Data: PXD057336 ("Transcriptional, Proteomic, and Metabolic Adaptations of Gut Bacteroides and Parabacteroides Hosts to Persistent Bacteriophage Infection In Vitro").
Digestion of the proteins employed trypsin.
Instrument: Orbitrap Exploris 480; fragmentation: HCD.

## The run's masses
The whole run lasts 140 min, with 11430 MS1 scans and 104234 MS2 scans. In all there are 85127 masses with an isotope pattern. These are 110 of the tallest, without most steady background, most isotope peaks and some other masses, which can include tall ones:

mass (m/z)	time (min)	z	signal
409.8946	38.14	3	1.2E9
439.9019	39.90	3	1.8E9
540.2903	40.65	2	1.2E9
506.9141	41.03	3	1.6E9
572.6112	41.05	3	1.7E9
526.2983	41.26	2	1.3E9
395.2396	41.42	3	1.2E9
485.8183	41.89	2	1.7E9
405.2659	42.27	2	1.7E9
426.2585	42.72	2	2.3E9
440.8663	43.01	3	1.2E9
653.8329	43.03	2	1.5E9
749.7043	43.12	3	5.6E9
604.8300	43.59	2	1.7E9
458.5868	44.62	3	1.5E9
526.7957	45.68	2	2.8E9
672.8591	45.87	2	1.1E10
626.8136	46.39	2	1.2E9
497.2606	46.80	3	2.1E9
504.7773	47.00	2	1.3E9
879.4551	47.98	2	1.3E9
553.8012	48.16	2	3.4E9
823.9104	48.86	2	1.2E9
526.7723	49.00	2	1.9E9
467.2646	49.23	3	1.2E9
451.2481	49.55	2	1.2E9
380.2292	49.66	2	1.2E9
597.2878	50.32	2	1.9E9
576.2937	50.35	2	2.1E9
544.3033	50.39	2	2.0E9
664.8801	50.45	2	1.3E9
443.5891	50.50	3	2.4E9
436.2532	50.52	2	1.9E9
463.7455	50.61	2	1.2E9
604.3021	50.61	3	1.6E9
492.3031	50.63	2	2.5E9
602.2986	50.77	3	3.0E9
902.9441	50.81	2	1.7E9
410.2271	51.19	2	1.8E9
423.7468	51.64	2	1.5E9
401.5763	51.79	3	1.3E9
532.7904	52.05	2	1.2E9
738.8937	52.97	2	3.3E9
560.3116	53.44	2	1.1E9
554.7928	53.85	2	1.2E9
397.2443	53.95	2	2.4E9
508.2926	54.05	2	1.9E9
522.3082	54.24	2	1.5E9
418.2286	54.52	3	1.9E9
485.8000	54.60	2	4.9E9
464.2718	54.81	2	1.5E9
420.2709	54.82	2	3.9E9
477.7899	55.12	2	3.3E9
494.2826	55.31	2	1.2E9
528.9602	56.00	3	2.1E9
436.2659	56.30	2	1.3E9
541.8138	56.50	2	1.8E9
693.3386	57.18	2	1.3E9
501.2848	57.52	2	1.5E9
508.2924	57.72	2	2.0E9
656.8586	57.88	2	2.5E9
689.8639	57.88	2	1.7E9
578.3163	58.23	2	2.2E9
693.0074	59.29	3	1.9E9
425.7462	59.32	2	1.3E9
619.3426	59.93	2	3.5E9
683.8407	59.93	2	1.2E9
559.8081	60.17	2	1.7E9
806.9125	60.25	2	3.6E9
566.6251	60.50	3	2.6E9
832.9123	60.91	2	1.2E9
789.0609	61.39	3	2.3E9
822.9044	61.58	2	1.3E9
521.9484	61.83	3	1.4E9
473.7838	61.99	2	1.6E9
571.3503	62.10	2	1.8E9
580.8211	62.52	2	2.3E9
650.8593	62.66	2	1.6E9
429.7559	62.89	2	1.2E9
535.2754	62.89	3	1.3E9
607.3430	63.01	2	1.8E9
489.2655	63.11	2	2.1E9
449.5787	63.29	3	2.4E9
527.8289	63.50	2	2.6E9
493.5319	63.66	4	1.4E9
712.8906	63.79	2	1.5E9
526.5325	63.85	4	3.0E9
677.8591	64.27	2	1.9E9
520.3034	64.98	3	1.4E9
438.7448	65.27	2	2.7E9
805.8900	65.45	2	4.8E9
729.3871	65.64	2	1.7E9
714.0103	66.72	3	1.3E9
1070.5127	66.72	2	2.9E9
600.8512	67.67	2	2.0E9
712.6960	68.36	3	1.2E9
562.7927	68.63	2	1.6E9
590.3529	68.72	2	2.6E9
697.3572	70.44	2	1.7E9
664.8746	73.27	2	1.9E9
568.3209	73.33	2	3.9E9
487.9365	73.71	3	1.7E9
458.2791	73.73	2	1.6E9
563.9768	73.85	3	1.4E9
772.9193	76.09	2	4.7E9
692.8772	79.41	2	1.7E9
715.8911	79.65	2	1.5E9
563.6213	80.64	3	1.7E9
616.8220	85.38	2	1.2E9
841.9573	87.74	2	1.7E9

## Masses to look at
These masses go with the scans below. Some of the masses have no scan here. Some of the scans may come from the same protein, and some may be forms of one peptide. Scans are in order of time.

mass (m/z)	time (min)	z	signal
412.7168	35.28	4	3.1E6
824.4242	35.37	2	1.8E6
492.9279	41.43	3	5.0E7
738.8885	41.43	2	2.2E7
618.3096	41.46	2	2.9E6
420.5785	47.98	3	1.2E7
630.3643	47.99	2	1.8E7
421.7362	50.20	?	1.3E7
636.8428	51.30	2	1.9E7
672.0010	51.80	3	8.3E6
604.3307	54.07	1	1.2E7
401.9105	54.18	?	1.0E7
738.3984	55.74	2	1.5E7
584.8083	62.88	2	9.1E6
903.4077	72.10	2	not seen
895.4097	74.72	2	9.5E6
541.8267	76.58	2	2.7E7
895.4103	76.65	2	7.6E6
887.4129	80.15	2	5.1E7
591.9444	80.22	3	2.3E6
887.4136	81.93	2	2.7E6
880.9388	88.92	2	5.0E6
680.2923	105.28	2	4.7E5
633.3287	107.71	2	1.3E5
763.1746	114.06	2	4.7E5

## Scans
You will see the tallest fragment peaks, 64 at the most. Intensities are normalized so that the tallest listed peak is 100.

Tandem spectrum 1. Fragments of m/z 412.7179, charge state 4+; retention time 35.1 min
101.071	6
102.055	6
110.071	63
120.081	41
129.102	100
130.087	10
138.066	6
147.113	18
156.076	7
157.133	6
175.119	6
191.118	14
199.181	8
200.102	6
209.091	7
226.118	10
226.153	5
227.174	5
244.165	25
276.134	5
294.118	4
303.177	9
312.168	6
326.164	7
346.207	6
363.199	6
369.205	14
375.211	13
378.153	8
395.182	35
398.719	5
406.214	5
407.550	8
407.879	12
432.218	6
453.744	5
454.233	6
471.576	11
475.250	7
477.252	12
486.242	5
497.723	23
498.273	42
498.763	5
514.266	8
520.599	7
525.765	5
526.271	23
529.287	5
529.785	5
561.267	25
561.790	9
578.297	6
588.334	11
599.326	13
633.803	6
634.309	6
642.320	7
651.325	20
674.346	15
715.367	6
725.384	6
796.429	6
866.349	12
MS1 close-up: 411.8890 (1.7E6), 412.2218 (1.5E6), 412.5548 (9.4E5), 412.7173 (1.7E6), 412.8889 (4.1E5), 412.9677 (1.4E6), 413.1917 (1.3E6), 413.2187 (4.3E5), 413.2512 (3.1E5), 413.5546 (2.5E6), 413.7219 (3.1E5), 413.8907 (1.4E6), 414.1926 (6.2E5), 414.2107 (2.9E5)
Potential peptides:
* AFKEQQNKLEEQR (0.99)
Protein: Tetratricopeptide repeat protein (EAJ06_02155, A0A4Q5HHU7, Bacteroides intestinalis)
Fragment matches:
- 101.071: immonium Q
- 102.055: immonium E
- 120.081: immonium F
- 175.119: y1
- 191.118: a2
- 303.177: y2
- 326.164: y10++++
- 363.199: b9+++
- 406.214: b10+++
- 432.218: y3
- 477.252: y11+++
- 514.266: y8-NH3++
- 526.271: y12+++
- 561.267: y4
- 578.297: y9-NH3++
- 642.320: y10-H2O++
- 651.325: y10++
- 674.346: y5
- 715.367: y11++
Likely also present: DKAQAHIEAGAK, 3+, precursor 413.55. Ions: y1 147.113, y4 346.207, y5 475.250, y6 588.334, y8 796.429

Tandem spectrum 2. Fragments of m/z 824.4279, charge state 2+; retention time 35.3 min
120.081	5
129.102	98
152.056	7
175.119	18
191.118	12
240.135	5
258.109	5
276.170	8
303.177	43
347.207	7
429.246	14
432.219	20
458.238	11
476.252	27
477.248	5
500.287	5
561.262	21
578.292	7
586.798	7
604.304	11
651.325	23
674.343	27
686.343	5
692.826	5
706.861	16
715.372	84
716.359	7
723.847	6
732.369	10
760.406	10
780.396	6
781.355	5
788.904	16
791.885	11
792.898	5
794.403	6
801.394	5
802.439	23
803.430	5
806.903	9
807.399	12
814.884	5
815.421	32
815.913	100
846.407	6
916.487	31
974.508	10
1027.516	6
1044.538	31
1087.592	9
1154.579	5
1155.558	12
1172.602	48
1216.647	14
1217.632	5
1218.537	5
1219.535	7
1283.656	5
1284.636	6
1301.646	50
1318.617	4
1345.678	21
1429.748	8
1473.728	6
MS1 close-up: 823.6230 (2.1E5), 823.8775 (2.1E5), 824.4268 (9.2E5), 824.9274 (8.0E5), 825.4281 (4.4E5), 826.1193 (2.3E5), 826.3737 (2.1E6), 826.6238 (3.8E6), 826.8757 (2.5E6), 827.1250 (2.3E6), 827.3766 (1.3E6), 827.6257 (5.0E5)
The same neutral mass as scan 1, at another charge and at about the same time. The peaks in common include scan 1's y1, y2, y3, y4, y5, y10++ and y11++.
Potential peptides:
* AFKEQQNKLEEQR (0.99)
Protein: Tetratricopeptide repeat protein (EAJ06_02155, A0A4Q5HHU7, Bacteroides intestinalis)
Fragment matches:
- 120.081: immonium F
- 175.119: y1
- 191.118: a2
- 258.109: int. EQ
- 276.170: int. FK
- 303.177: y2
- 347.207: b3
- 432.219: y3
- 458.238: b4-H2O
- 476.252: b4
- 561.262: y4
- 578.292: y9-NH3++
- 586.798: y9++
- 604.304: b5
- 651.325: y10++
- 674.343: y5
- 706.861: y11-NH3++
- 715.372: y11++
- 732.369: b6
- 780.396: y12-NH3++
- 788.904: y12++
- 802.439: y6
- 815.421: p-H2O++
- 815.913: p-NH3++
- 846.407: b7
- 916.487: y7
- 974.508: b8
- 1027.516: y8-NH3
- 1044.538: y8
- 1087.592: b9
- 1154.579: y9-H2O
- 1155.558: y9-NH3
- 1172.602: y9
- 1216.647: b10
- 1283.656: y10-H2O
- 1284.636: y10-NH3
- 1301.646: y10
- 1345.678: b11
- 1429.748: y11
- 1473.728: b12

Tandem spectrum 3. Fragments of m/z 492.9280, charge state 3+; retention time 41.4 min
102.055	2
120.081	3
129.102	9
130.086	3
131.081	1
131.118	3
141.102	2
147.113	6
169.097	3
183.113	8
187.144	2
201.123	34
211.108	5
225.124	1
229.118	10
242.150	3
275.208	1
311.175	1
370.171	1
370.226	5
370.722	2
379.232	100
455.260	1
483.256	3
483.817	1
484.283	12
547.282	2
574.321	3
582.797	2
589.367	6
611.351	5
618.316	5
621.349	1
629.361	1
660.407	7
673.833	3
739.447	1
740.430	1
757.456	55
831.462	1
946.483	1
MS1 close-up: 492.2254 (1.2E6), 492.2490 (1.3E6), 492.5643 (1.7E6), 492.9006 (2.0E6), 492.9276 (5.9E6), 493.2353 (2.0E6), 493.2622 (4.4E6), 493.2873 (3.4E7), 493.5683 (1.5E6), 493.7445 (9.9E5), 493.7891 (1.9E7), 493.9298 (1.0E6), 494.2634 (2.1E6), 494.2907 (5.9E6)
Potential peptides:
* LQAAFDEKPQTTK (0.90)
Protein: Tetratricopeptide repeat protein (EAJ06_02155, A0A4Q5HHU7, Bacteroides intestinalis)
Fragment matches:
- 102.055: immonium E
- 120.081: immonium F
- 129.102: y1-H2O
- 130.086: y1-NH3
- 147.113: y1
- 225.124: b2-NH3
- 242.150: b2
- 547.282: y9++
- 574.321: y5
- 582.797: y10++
- 618.316: y11++
- 673.833: y12-NH3++
- 831.462: y7
- 946.483: y8

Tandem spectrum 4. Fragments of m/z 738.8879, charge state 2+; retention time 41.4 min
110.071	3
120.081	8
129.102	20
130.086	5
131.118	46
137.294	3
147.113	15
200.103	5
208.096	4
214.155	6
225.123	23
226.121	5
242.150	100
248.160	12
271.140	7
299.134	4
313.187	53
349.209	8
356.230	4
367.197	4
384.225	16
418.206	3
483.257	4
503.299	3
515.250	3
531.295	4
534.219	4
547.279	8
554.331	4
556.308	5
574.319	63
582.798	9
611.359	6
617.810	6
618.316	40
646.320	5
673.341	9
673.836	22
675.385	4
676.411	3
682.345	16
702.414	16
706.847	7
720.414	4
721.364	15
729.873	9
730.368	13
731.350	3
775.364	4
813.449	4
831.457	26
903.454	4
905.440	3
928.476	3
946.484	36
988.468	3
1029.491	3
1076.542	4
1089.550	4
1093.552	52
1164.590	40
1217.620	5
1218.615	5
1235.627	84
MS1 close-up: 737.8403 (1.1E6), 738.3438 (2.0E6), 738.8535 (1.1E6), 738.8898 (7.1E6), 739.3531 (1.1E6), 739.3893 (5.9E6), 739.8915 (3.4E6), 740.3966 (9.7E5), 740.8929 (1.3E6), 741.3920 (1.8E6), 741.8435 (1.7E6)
The same neutral mass as scan 3, at another charge and at about the same time. The peaks in common include that scan's b2, y1, y5, y7, y8, y9++, y10++ and y11++.
Potential peptides:
* LQAAFDEKPQTTK (0.99)
Protein: Tetratricopeptide repeat protein (EAJ06_02155, A0A4Q5HHU7, Bacteroides intestinalis)
Fragment matches:
- 120.081: immonium F
- 129.102: y1-H2O
- 130.086: y1-NH3
- 147.113: y1
- 200.103: int. QA
- 214.155: a2
- 225.123: b2-NH3
- 242.150: b2
- 248.160: y2
- 271.140: int. QAA
- 313.187: b3
- 349.209: y3
- 356.230: a4
- 367.197: b4-NH3
- 384.225: b4
- 418.206: int. QAAF
- 483.257: int. EKPQ
- 503.299: a5
- 531.295: b5
- 547.279: y9++
- 556.308: y5-H2O
- 574.319: y5
- 582.798: y10++
- 618.316: y11++
- 646.320: b6
- 673.341: y12-H2O++
- 673.836: y12-NH3++
- 682.345: y12++
- 702.414: y6
- 730.368: p-NH3++
- 775.364: b7
- 813.449: y7-H2O
- 831.457: y7
- 903.454: b8
- 928.476: y8-H2O
- 946.484: y8
- 1093.552: y9
- 1164.590: y10
- 1217.620: y11-H2O
- 1218.615: y11-H2O iso1
- 1235.627: y11

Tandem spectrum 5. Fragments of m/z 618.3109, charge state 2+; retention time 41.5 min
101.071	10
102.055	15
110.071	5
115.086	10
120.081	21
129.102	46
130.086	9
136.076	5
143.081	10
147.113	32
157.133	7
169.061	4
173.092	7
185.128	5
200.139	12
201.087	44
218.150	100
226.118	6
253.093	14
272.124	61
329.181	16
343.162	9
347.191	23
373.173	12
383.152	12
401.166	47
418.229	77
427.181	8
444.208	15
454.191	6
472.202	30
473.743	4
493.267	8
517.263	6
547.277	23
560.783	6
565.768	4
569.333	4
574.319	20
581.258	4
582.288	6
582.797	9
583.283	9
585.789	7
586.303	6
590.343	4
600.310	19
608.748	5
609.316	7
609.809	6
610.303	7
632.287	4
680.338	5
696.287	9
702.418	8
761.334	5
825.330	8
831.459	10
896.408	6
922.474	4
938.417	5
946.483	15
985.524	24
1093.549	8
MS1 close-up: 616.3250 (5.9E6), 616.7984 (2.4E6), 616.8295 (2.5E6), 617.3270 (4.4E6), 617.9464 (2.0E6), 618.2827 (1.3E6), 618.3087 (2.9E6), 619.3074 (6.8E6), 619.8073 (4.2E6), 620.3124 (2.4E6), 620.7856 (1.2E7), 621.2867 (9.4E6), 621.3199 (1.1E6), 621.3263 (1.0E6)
Against scan 4, this peptide measures about 241.15 Da lighter. The two peak together, so the shorter may have broken off the longer in the ion source. Recurring here: that scan's y1, y5, y6, y7, y8, y9, y9++ and y10++.
Potential peptides:
* AAFDEKPQTTK (0.90)
Protein: Tetratricopeptide repeat protein (EAJ06_02155, A0A4Q5HHU7, Bacteroides intestinalis)
Fragment matches:
- 101.071: immonium Q
- 102.055: immonium E
- 115.086: a2
- 120.081: immonium F
- 129.102: y1-H2O
- 130.086: y1-NH3
- 143.081: b2
- 147.113: y1
- 373.173: int. DEK
- 473.743: y8++
- 547.277: y9++
- 574.319: y5
- 582.797: y10++
- 609.316: p-H2O++
- 609.809: p-NH3++
- 702.418: y6
- 831.459: y7
- 946.483: y8
- 1093.549: y9

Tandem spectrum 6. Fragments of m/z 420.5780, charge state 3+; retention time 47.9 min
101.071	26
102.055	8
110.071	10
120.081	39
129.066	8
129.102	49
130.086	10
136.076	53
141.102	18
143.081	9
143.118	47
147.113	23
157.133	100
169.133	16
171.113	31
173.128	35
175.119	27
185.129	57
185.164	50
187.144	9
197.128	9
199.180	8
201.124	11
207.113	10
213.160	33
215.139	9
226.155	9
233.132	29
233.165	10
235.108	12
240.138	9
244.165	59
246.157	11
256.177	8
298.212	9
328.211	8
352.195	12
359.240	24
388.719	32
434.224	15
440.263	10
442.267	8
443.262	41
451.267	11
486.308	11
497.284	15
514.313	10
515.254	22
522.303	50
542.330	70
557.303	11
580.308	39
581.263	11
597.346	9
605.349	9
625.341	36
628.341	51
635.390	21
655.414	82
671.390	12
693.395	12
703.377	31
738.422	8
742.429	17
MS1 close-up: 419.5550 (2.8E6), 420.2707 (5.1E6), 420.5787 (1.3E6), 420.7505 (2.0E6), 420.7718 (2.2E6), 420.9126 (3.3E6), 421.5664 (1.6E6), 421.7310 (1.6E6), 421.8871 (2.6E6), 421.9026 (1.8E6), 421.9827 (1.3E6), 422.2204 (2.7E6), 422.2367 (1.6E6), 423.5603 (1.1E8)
Potential peptides:
* RVPSGQLYLAR (0.99)
Protein: Tetratricopeptide repeat protein (EAJ06_02155, A0A4Q5HHU7, Bacteroides intestinalis)
Fragment matches:
- 101.071: immonium Q
- 120.081: b2-NH3++
- 136.076: immonium Y
- 175.119: y1
- 240.138: b5-H2O++
- 246.157: y2
- 256.177: b2
- 359.240: y3
- 440.263: b4
- 497.284: b5
- 522.303: y4
- 597.346: a6
- 625.341: b6
- 635.390: y5
- 738.422: b7
Likely also present: ALIVAQPK, 2+, precursor 420.27. Ions: y1 147.113, b2 185.129, y2 244.165, b3 298.212, y4 443.262, y5 542.330, y6 655.414

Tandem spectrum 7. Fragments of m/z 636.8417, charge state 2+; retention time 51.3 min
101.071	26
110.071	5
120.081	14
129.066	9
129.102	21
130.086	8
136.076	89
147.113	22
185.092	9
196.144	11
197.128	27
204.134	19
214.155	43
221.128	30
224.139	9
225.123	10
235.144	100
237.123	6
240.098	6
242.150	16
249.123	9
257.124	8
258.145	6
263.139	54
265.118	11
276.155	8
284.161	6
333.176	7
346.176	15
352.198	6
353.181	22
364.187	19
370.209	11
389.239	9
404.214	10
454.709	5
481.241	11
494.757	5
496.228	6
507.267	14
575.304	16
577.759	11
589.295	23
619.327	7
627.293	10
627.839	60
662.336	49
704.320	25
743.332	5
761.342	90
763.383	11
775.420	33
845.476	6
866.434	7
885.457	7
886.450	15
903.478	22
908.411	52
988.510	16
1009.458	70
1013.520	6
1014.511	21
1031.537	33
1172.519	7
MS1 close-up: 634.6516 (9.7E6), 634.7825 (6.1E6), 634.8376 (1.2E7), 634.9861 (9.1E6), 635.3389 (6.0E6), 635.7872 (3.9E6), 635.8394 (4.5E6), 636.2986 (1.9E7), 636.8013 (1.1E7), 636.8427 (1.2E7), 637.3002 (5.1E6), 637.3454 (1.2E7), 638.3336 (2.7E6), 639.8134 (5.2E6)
Potential peptides:
* QIQQLSGELEK (0.99)
Protein: Tetratricopeptide repeat protein (EAJ06_02155, A0A4Q5HHU7, Bacteroides intestinalis)
Fragment matches:
- 101.071: a1
- 129.102: y1-H2O
- 130.086: y1-NH3
- 147.113: y1
- 214.155: a2
- 224.139: b2-H2O
- 225.123: b2-NH3
- 242.150: b2
- 258.145: y2-H2O
- 276.155: y2
- 352.198: b3-H2O
- 353.181: b3-NH3
- 370.209: b3
- 389.239: y3
- 481.241: b4-NH3
- 507.267: y9-H2O++
- 575.304: y5
- 627.839: p-H2O++
- 662.336: y6
- 775.420: y7
- 866.434: b8-H2O
- 886.450: y8-NH3
- 903.478: y8
- 1013.520: y9-H2O
- 1014.511: y9-NH3
- 1031.537: y9

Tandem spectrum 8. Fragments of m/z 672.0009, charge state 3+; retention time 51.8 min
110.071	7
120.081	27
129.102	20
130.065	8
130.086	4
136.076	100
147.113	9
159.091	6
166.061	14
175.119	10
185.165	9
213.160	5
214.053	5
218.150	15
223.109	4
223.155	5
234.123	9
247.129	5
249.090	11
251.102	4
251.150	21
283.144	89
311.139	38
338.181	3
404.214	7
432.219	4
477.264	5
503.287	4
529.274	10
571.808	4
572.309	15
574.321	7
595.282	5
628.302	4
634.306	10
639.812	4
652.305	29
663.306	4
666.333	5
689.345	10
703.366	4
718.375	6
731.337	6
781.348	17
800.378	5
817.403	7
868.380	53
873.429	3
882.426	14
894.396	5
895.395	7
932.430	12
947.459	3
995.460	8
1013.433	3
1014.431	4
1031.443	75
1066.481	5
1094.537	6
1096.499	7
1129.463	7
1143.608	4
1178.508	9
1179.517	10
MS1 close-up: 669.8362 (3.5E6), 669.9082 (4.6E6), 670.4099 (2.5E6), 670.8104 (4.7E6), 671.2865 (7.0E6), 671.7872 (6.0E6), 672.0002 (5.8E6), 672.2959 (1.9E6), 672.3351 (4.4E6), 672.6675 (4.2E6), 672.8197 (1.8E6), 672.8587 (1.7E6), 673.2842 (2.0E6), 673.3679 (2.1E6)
Potential peptides:
* IHSLKDTWTDQDAVADAK (0.99)
Protein: Tetratricopeptide repeat protein (EAJ06_02155, A0A4Q5HHU7, Bacteroides intestinalis)
Fragment matches:
- 110.071: immonium H
- 129.102: y1-H2O
- 130.086: y1-NH3
- 147.113: y1
- 159.091: immonium W
- 218.150: y2
- 223.155: a2
- 251.150: b2
- 338.181: b3
- 404.214: y4
- 503.287: y5
- 574.321: y6
- 634.306: y17+++
- 689.345: y7
- 800.378: y8-NH3
- 817.403: y8
- 882.426: y16++
- 932.430: y9

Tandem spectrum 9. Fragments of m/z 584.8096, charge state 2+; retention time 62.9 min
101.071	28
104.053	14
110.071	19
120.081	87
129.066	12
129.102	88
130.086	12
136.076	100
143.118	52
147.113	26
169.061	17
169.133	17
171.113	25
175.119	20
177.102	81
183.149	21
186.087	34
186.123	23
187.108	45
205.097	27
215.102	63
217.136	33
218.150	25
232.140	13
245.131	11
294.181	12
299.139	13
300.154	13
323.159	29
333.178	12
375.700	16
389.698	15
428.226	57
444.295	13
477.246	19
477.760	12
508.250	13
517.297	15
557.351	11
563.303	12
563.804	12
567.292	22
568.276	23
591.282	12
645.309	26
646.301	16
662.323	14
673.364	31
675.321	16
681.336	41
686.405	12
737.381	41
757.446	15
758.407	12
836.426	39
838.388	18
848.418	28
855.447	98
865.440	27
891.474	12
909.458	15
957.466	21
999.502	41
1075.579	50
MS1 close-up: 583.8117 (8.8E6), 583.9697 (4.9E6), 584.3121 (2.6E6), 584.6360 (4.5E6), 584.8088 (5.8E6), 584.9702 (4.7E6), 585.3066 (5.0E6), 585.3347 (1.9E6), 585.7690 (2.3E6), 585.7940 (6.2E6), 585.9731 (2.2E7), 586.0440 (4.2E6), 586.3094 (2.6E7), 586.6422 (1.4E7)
Potential peptides:
* DVVPLHFEGR (0.50)
* DVVPIHFEGR (0.50)
Protein: Putative acyltransferase ACT14924-like acyltransferase domain-containing protein (BILFYP9_04162, A0A6N2X3U5, Bacteroides intestinalis)
Fragment matches (top candidate):
- 110.071: immonium H
- 120.081: immonium F
- 175.119: y1
- 187.108: a2
- 215.102: b2
- 232.140: y2
- 323.159: y5++
- 428.226: y7++
- 477.760: y8++
- 508.250: y4
- 645.309: y5
- 681.336: int. PLHFEG
- 855.447: y7

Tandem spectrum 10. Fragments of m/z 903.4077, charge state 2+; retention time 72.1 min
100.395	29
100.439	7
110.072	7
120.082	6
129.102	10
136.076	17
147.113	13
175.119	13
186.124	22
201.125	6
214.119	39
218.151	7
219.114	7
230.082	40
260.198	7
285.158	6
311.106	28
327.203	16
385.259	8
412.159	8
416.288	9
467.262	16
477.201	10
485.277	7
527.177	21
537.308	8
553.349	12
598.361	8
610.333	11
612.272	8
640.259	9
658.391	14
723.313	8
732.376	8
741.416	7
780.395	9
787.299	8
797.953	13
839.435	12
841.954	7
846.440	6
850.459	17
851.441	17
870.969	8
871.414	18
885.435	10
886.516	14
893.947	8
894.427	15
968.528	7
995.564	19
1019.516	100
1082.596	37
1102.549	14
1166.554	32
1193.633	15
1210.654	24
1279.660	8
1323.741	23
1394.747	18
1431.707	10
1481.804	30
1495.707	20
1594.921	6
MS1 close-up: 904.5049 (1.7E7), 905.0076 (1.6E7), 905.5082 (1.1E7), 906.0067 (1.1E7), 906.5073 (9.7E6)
Potential peptides:
* YM(ox)TDIM(ox)PAANETFAAK (0.99)
Protein: 3-phosphoglycerate dehydrogenase (DWX27_20815, A0A3E4KRG3, Bacteroides intestinalis)
Fragment matches:
- 120.082: immonium F
- 129.102: y1-H2O
- 136.076: immonium Y
- 147.113: y1
- 201.125: y2-NH3
- 218.151: y2
- 311.106: b2
- 412.159: b3
- 477.201: int. M(ox)TDI
- 527.177: b4
- 537.308: y5
- 612.272: a5
- 640.259: b5
- 780.395: y7
- 787.299: b6
- 851.441: y8
- 871.414: p-CH4SO++
- 1019.516: y10
- 1102.549: y11-CH4SO
- 1166.554: y11
- 1279.660: y12
- 1431.707: y14-CH4SO
- 1495.707: y14

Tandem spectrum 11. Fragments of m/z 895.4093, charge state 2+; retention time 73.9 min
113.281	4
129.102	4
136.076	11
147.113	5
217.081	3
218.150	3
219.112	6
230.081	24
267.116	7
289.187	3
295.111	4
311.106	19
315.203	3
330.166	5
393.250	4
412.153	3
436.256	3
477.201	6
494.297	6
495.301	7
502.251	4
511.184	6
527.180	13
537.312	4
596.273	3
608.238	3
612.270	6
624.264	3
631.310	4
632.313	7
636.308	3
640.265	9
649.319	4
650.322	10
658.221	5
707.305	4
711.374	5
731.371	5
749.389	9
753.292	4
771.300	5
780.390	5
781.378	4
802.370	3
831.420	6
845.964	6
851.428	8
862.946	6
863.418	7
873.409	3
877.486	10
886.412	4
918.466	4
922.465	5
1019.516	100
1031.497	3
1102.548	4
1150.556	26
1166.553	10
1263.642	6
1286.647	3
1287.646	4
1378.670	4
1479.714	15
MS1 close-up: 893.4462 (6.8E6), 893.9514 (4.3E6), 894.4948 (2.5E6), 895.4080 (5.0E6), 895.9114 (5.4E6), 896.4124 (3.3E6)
Compared with scan 10, this peptide measures about 16.00 Da lighter. The peaks in common include scan 10's b3, b4, b5, y1, y2, y7, y8 and y10. Shifted by that mass: that scan's b6 to 771.300, y11 to 1150.556, y12 to 1263.642, y14 to 1479.714.
Potential peptides:
* YM(ox)TDIMPAANETFAAK (0.99)
Protein: 3-phosphoglycerate dehydrogenase (DWX27_20815, A0A3E4KRG3, Bacteroides intestinalis)
Fragment matches:
- 129.102: y1-H2O
- 136.076: immonium Y
- 147.113: y1
- 217.081: int. TD
- 218.150: y2
- 219.112: int. FA
- 289.187: y3
- 311.106: b2
- 330.166: int. TDI
- 412.153: b3
- 436.256: y4
- 477.201: int. M(ox)TDI
- 527.180: b4
- 612.270: a5
- 640.265: b5
- 649.319: y6-NH3
- 707.305: b6-CH4SO
- 753.292: b6-H2O
- 771.300: b6
- 780.390: y7
- 851.428: y8
- 886.412: p-H2O++
- 922.465: y9
- 1019.516: y10
- 1150.556: y11
- 1263.642: y12
- 1378.670: y13
- 1479.714: y14

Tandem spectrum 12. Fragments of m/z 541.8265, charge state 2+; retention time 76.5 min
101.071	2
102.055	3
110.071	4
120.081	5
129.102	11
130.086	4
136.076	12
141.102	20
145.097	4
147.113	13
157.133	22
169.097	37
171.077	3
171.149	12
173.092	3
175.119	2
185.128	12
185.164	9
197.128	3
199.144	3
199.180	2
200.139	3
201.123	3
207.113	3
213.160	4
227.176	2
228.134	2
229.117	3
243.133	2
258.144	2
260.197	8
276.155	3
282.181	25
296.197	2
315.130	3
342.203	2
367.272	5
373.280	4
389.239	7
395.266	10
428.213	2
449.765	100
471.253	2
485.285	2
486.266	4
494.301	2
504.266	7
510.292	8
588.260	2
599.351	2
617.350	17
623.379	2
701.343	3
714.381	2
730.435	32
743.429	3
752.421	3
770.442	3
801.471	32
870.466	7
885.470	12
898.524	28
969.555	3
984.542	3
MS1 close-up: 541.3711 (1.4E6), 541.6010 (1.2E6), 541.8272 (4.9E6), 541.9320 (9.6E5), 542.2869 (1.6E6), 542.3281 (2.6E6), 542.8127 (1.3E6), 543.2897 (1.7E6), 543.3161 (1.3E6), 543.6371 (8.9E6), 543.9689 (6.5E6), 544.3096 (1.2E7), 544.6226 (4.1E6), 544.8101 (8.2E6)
Potential peptides:
* LAPAILDLEK (0.99)
Protein: Tetratricopeptide repeat protein (EAJ06_02155, A0A4Q5HHU7, Bacteroides intestinalis)
Fragment matches:
- 102.055: immonium E
- 129.102: y1-H2O
- 130.086: y1-NH3
- 141.102: int. AP-CO
- 147.113: y1
- 157.133: a2
- 169.097: int. AP
- 185.128: b2
- 199.180: int. IL-CO
- 201.123: int. LD-CO
- 227.176: int. IL
- 229.117: int. LD
- 243.133: int. LE
- 258.144: y2-H2O
- 276.155: y2
- 282.181: b3
- 342.203: int. ILD
- 389.239: y3
- 395.266: int. PAIL
- 449.765: y8++
- 485.285: y9++
- 504.266: y4
- 510.292: int. PAILD
- 617.350: y5
- 623.379: int. PAILDL
- 730.435: y6
- 801.471: y7
- 898.524: y8
- 969.555: y9

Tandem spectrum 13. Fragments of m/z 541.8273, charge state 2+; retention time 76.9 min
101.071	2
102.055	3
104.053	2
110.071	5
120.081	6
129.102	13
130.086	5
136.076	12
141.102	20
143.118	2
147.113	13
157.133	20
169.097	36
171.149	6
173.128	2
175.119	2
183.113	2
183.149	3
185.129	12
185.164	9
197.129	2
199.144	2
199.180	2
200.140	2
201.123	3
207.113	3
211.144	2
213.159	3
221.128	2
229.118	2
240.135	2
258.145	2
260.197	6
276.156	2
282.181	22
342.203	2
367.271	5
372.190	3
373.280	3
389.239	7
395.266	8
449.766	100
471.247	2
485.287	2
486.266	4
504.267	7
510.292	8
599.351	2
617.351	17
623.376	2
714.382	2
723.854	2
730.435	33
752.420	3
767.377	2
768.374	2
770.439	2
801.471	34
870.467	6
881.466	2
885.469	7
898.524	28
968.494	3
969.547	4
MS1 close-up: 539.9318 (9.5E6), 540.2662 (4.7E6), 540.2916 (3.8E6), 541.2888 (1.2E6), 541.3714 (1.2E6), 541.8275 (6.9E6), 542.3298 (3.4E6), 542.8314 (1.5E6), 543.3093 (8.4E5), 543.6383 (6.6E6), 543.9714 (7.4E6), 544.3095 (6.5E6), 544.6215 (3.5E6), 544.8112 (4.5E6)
Same precursor as scan 12 and at about the same time. Shared peaks include scan 12's y3, y4, y5, y6, y7, y8, y8++ and y9++.
Potential peptides:
* LAPAILDLEK (0.99)
Protein: Tetratricopeptide repeat protein (EAJ06_02155, A0A4Q5HHU7, Bacteroides intestinalis)
Fragment matches:
- 102.055: immonium E
- 129.102: y1-H2O
- 130.086: y1-NH3
- 141.102: int. AP-CO
- 147.113: y1
- 157.133: a2
- 169.097: int. AP
- 185.129: b2
- 201.123: int. LD-CO
- 229.118: int. LD
- 240.135: int. APA
- 258.145: y2-H2O
- 276.156: y2
- 282.181: b3
- 342.203: int. ILD
- 389.239: y3
- 395.266: int. PAIL
- 449.766: y8++
- 471.247: int. LDLE
- 485.287: y9++
- 504.267: y4
- 510.292: int. PAILD
- 617.351: y5
- 623.376: int. PAILDL
- 730.435: y6
- 801.471: y7
- 898.524: y8

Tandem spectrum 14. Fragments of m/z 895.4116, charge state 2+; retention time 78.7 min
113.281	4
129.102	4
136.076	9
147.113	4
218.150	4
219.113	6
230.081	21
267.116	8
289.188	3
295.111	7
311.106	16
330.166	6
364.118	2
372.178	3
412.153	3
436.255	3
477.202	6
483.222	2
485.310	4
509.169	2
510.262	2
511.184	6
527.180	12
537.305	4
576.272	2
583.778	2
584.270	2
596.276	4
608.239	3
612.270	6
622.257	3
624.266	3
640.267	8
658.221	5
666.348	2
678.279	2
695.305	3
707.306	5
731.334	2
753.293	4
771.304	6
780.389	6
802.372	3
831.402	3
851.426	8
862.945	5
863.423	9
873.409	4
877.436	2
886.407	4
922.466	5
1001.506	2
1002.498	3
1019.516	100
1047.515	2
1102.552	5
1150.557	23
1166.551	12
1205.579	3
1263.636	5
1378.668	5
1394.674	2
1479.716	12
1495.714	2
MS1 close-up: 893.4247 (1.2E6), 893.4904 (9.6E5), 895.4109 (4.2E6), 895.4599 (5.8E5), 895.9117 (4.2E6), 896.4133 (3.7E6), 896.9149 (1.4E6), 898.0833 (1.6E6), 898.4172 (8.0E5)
Same precursor as scan 11, but 5 min later. Recurring here: that scan's y7, y8, y9, y10, y11, y12, y13 and y14.
Potential peptides:
* YM(ox)TDIMPAANETFAAK (0.99)
Protein: 3-phosphoglycerate dehydrogenase (DWX27_20815, A0A3E4KRG3, Bacteroides intestinalis)
Fragment matches:
- 129.102: y1-H2O
- 136.076: immonium Y
- 147.113: y1
- 218.150: y2
- 219.113: int. FA
- 289.188: y3
- 311.106: b2
- 330.166: int. TDI
- 364.118: int. M(ox)TD
- 412.153: b3
- 436.255: y4
- 477.202: int. M(ox)TDI
- 483.222: int. PAANE
- 509.169: b4-H2O
- 510.262: y10++
- 527.180: b4
- 537.305: y5
- 584.270: int. PAANET
- 612.270: a5
- 622.257: b5-H2O
- 640.267: b5
- 666.348: y6
- 707.306: b6-CH4SO
- 753.293: b6-H2O
- 771.304: b6
- 780.389: y7
- 851.426: y8
- 886.407: p-H2O++
- 922.466: y9
- 1001.506: y10-H2O
- 1002.498: y10-NH3
- 1019.516: y10
- 1150.557: y11
- 1263.636: y12
- 1378.668: y13
- 1479.716: y14

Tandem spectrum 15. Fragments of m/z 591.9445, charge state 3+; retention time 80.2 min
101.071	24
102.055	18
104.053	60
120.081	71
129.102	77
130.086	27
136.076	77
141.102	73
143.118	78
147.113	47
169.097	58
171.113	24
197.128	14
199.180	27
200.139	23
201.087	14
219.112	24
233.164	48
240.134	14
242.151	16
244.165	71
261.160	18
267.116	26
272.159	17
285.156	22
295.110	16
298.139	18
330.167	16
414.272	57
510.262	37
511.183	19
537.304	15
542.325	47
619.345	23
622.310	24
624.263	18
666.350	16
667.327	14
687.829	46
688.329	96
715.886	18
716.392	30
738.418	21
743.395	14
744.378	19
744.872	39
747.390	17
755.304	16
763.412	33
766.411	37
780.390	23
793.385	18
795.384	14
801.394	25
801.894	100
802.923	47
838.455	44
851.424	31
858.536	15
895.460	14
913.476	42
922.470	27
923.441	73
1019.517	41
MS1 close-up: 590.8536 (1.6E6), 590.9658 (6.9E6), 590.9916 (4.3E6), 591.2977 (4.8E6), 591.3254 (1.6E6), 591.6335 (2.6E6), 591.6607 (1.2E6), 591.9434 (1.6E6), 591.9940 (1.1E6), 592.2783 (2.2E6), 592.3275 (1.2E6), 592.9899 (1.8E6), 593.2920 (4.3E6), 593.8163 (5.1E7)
Compared with scan 11, this peptide measures about 15.99 Da lighter. The peaks in common include scan 11's y1, y7, y8, y9 and y10. Shifted by that mass: scan 11's b2 to 295.110, b4 to 511.183, b5 to 624.263, b6 to 755.304.
Potential peptides:
* YMTDIMPAANETFAAK (0.99)
Protein: 3-phosphoglycerate dehydrogenase (DWX27_20815, A0A3E4KRG3, Bacteroides intestinalis)
Fragment matches:
- 102.055: immonium E
- 104.053: immonium M
- 120.081: immonium F
- 129.102: y1-H2O
- 130.086: y1-NH3
- 136.076: immonium Y
- 147.113: y1
- 200.139: y2-H2O
- 240.134: int. PAA
- 267.116: a2
- 272.159: y3-NH3
- 295.110: b2
- 330.167: int. TDI
- 510.262: y10++
- 511.183: b4
- 537.304: y5
- 624.263: b5
- 666.350: y6
- 755.304: b6
- 780.390: y7
- 851.424: y8
- 922.470: y9
- 1019.517: y10

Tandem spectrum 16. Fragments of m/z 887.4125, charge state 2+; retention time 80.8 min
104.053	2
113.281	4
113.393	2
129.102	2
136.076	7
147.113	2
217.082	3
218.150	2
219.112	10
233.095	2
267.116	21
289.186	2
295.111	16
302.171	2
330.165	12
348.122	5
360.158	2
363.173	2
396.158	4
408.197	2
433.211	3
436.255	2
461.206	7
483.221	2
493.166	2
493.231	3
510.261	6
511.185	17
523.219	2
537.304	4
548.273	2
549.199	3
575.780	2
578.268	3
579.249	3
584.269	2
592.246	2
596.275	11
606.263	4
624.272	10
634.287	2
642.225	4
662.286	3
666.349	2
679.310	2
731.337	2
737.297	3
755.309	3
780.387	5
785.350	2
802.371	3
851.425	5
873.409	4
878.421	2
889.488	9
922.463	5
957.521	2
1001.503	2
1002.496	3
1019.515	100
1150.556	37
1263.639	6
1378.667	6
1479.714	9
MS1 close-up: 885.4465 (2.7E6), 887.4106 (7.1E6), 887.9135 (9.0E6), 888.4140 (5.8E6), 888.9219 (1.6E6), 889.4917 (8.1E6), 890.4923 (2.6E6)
The same neutral mass as scan 15, in a different charge state. Recurring here: that scan's y1, y5, y6, y7, y8, y9, y10 and y10++.
Potential peptides:
* YMTDIMPAANETFAAK (0.99)
Protein: 3-phosphoglycerate dehydrogenase (DWX27_20815, A0A3E4KRG3, Bacteroides intestinalis)
Fragment matches:
- 104.053: immonium M
- 129.102: y1-H2O
- 136.076: immonium Y
- 147.113: y1
- 217.082: int. TD
- 218.150: y2
- 219.112: int. FA
- 233.095: int. MT
- 267.116: a2
- 289.186: y3
- 295.111: b2
- 330.165: int. TDI
- 348.122: int. MTD
- 360.158: int. DIM
- 396.158: b3
- 436.255: y4
- 461.206: int. MTDI
- 483.221: int. PAANE
- 510.261: y10++
- 511.185: b4
- 537.304: y5
- 575.780: y11++
- 584.269: int. PAANET
- 596.275: a5
- 606.263: b5-H2O
- 624.272: b5
- 666.349: y6
- 737.297: b6-H2O
- 755.309: b6
- 780.387: y7
- 851.425: y8
- 922.463: y9
- 1001.503: y10-H2O
- 1002.496: y10-NH3
- 1019.515: y10
- 1150.556: y11
- 1263.639: y12
- 1378.667: y13
- 1479.714: y14

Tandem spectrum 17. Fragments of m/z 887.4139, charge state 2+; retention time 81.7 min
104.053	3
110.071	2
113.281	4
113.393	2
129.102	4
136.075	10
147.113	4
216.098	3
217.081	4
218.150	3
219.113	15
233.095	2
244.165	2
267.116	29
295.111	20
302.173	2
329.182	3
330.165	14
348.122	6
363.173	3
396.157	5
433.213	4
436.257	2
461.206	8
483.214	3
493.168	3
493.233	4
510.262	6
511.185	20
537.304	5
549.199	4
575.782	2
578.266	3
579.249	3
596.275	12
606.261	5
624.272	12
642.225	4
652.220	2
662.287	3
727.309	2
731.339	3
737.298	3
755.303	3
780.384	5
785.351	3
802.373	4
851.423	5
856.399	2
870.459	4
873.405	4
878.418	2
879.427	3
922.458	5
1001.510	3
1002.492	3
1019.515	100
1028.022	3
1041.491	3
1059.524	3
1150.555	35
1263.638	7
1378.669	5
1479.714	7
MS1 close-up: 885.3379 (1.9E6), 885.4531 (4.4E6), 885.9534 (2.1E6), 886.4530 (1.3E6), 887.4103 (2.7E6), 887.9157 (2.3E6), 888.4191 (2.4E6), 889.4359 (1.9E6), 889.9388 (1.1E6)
The same neutral mass as scan 15, at another charge, but 2 min later. The peaks in common include scan 15's b6, y1, y5, y7, y8, y9, y10 and y10++.
Potential peptides:
* YMTDIMPAANETFAAK (0.99)
Protein: 3-phosphoglycerate dehydrogenase (DWX27_20815, A0A3E4KRG3, Bacteroides intestinalis)
Fragment matches:
- 104.053: immonium M
- 129.102: y1-H2O
- 136.075: immonium Y
- 147.113: y1
- 217.081: int. TD
- 218.150: y2
- 219.113: int. FA
- 233.095: int. MT
- 267.116: a2
- 295.111: b2
- 330.165: int. TDI
- 348.122: int. MTD
- 396.157: b3
- 436.257: y4
- 461.206: int. MTDI
- 493.168: b4-H2O
- 510.262: y10++
- 511.185: b4
- 537.304: y5
- 575.782: y11++
- 596.275: a5
- 606.261: b5-H2O
- 624.272: b5
- 737.298: b6-H2O
- 755.303: b6
- 780.384: y7
- 851.423: y8
- 878.418: p-H2O++
- 922.458: y9
- 1001.510: y10-H2O
- 1002.492: y10-NH3
- 1019.515: y10
- 1150.555: y11
- 1263.638: y12
- 1378.669: y13
- 1479.714: y14

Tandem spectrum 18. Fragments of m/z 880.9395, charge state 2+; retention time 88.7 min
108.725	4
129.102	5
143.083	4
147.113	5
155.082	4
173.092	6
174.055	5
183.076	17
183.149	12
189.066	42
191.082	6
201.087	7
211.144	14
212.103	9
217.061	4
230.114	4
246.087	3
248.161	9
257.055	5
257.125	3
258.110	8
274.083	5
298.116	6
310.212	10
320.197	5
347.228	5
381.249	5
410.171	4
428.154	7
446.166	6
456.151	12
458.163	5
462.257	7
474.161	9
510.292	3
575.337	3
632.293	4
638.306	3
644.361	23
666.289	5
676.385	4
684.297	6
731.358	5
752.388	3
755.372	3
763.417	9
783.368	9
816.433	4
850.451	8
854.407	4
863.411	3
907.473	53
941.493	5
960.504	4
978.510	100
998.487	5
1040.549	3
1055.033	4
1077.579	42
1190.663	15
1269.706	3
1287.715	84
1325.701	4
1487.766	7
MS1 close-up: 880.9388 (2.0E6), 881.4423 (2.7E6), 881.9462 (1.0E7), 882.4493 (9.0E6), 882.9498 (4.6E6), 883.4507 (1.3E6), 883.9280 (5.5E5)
Potential peptides:
* EAGWPLEAGSSTLDVTK (0.75)
Fragment matches:
- 129.102: y1-H2O
- 147.113: y1
- 173.092: a2
- 183.076: b2-H2O
- 201.087: b2
- 230.114: a3
- 248.161: y2
- 258.110: b3
- 347.228: y3
- 462.257: y4
- 575.337: y5
- 676.385: y6
- 752.388: y14++
- 755.372: a7
- 763.417: y7
- 783.368: b7
- 850.451: y8
- 854.407: b8
- 907.473: y9
- 960.504: y10-H2O
- 978.510: y10

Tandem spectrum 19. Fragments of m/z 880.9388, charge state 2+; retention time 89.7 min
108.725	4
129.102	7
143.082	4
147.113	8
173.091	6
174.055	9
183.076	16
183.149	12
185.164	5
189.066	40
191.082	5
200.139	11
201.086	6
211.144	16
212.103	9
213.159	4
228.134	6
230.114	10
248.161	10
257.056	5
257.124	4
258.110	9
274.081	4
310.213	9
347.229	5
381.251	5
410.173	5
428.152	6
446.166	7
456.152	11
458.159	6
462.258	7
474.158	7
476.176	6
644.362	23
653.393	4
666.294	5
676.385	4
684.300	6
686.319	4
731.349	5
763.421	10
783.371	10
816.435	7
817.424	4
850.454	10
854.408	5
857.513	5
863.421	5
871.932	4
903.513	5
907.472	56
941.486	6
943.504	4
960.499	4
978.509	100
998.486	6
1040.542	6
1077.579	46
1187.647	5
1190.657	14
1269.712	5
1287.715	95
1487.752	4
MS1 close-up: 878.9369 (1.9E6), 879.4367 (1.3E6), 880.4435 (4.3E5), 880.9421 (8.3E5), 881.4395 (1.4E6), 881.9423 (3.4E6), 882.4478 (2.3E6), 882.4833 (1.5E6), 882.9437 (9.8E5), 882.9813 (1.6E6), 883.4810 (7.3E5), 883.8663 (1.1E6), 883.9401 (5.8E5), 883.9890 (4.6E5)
Potential peptides:
* EAGWPLEAGSSTLDVTK (0.75)
Fragment matches:
- 129.102: y1-H2O
- 147.113: y1
- 173.091: a2
- 183.076: b2-H2O
- 201.086: b2
- 230.114: a3
- 248.161: y2
- 258.110: b3
- 347.229: y3
- 462.258: y4
- 676.385: y6
- 763.421: y7
- 783.371: b7
- 850.454: y8
- 854.408: b8
- 871.932: p-H2O++
- 907.472: y9
- 960.499: y10-H2O
- 978.509: y10

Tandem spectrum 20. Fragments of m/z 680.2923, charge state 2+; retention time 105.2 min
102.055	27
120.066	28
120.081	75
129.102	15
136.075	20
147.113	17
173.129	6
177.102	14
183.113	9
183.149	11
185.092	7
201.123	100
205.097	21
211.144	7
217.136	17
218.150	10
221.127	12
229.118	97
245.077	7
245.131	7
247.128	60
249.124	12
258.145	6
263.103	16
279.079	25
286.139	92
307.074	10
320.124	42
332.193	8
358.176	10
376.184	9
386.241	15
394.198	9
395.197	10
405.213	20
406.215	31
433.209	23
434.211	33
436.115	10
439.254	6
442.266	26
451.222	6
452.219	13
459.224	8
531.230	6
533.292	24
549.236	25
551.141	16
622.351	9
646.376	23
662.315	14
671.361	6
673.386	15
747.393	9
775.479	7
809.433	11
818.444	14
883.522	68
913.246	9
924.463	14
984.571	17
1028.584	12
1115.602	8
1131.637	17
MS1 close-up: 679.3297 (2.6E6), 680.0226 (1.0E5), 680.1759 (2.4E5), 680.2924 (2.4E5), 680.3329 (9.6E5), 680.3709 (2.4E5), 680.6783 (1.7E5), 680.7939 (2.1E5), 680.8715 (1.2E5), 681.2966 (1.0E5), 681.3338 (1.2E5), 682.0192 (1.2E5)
Potential peptides:
* C(pyrocam)YEDYISDLAK (0.75)
Protein: Tetratricopeptide repeat protein (EAJ06_02155, A0A4Q5HHU7, Bacteroides intestinalis), if the peptide is right
Fragment matches:
- 102.055: immonium E
- 129.102: y1-H2O
- 136.075: immonium Y
- 147.113: y1
- 201.123: y2-NH3
- 218.150: y2
- 258.145: y5-H2O++
- 279.079: a2
- 307.074: b2
- 436.115: b3
- 533.292: y5
- 551.141: b4
- 646.376: y6
- 809.433: y7
- 924.463: y8

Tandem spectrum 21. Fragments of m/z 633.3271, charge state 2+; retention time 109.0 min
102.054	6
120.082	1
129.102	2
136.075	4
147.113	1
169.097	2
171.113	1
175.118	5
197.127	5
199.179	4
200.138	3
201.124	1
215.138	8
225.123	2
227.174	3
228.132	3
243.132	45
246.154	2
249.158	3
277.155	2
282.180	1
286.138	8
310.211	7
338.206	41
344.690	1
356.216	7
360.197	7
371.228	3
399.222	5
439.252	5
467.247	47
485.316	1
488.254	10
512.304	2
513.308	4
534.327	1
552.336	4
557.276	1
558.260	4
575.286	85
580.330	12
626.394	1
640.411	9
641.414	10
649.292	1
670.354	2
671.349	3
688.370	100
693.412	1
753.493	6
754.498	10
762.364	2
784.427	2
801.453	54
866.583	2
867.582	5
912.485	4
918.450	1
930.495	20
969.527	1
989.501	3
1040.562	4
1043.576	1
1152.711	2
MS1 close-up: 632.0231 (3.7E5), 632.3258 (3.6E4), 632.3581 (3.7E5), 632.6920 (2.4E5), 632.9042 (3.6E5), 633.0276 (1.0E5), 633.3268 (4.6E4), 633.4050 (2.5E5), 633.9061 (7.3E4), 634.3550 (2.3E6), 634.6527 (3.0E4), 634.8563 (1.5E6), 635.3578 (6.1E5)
Potential peptides: no peptide assigned
A peptide near this m/z would explain some peaks: IGDLILPIAAIR, 2+, precursor 632.90. Ions: b2 171.113, y1 175.118, b3 286.138, b4 399.222, b5 512.304, y6 640.411, y7 753.493, y8 866.583

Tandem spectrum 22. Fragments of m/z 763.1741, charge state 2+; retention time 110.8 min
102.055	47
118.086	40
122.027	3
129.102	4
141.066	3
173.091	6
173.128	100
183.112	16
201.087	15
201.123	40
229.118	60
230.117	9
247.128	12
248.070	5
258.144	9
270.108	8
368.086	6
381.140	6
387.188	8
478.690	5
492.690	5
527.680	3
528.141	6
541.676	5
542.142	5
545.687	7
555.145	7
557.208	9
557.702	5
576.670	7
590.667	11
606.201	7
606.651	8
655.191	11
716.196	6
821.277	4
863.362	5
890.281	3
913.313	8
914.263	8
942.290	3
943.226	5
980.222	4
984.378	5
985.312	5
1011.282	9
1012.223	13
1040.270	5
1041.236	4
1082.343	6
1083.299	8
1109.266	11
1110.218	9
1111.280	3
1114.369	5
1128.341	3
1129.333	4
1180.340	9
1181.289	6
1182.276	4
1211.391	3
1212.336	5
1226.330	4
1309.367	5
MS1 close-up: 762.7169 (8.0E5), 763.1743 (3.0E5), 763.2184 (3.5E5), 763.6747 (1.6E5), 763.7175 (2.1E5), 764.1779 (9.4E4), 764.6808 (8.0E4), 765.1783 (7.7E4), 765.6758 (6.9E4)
Potential peptides: unknown

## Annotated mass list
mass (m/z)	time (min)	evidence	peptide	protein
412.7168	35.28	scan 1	AFKEQQNKLEEQR	Tetratricopeptide repeat protein (A0A4Q5HHU7)
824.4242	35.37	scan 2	AFKEQQNKLEEQR	Tetratricopeptide repeat protein (A0A4Q5HHU7)
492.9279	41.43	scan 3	LQAAFDEKPQTTK	Tetratricopeptide repeat protein (A0A4Q5HHU7)
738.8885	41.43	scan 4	LQAAFDEKPQTTK	Tetratricopeptide repeat protein (A0A4Q5HHU7)
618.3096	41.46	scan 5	AAFDEKPQTTK	Tetratricopeptide repeat protein (A0A4Q5HHU7)
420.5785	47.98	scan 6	RVPSGQLYLAR	Tetratricopeptide repeat protein (A0A4Q5HHU7)
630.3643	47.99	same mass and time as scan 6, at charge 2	RVPSGQLYLAR	Tetratricopeptide repeat protein (A0A4Q5HHU7)
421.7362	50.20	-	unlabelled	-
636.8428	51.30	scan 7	QIQQLSGELEK	Tetratricopeptide repeat protein (A0A4Q5HHU7)
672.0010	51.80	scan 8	IHSLKDTWTDQDAVADAK	Tetratricopeptide repeat protein (A0A4Q5HHU7)
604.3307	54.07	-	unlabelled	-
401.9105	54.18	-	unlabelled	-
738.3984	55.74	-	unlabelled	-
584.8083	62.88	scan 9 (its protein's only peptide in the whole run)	DVVPLHFEGR (I or L uncertain)	Putative acyltransferase ACT14924-like acyltransferase domain-containing protein (A0A6N2X3U5) (rests on one peptide)
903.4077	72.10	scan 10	YM(ox)TDIM(ox)PAANETFAAK	3-phosphoglycerate dehydrogenase (A0A3E4KRG3)
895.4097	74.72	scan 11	YM(ox)TDIMPAANETFAAK	3-phosphoglycerate dehydrogenase (A0A3E4KRG3)
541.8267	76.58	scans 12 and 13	LAPAILDLEK	Tetratricopeptide repeat protein (A0A4Q5HHU7)
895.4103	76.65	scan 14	YM(ox)TDIMPAANETFAAK	3-phosphoglycerate dehydrogenase (A0A3E4KRG3)
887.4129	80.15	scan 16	YMTDIMPAANETFAAK	3-phosphoglycerate dehydrogenase (A0A3E4KRG3)
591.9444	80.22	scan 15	YMTDIMPAANETFAAK	3-phosphoglycerate dehydrogenase (A0A3E4KRG3)
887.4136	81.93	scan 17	YMTDIMPAANETFAAK	3-phosphoglycerate dehydrogenase (A0A3E4KRG3)
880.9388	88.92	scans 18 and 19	EAGWPLEAGSSTLDVTK (uncertain)	-
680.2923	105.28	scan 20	C(pyrocam)YEDYISDLAK (uncertain)	Tetratricopeptide repeat protein (A0A4Q5HHU7), if the peptide is right
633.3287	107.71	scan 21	unlabelled	-
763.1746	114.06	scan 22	unlabelled	-

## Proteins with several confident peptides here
- Scans 1, 2, 3, 4, 5, 6, 7, 8, 12 and 13: 7 peptides of Tetratricopeptide repeat protein (EAJ06_02155, A0A4Q5HHU7, Bacteroides intestinalis). These scans cover residues 83-93, 346-363, 366-378, 416-428 and 442-462 of its 476 residues. Scan 20 may belong here too.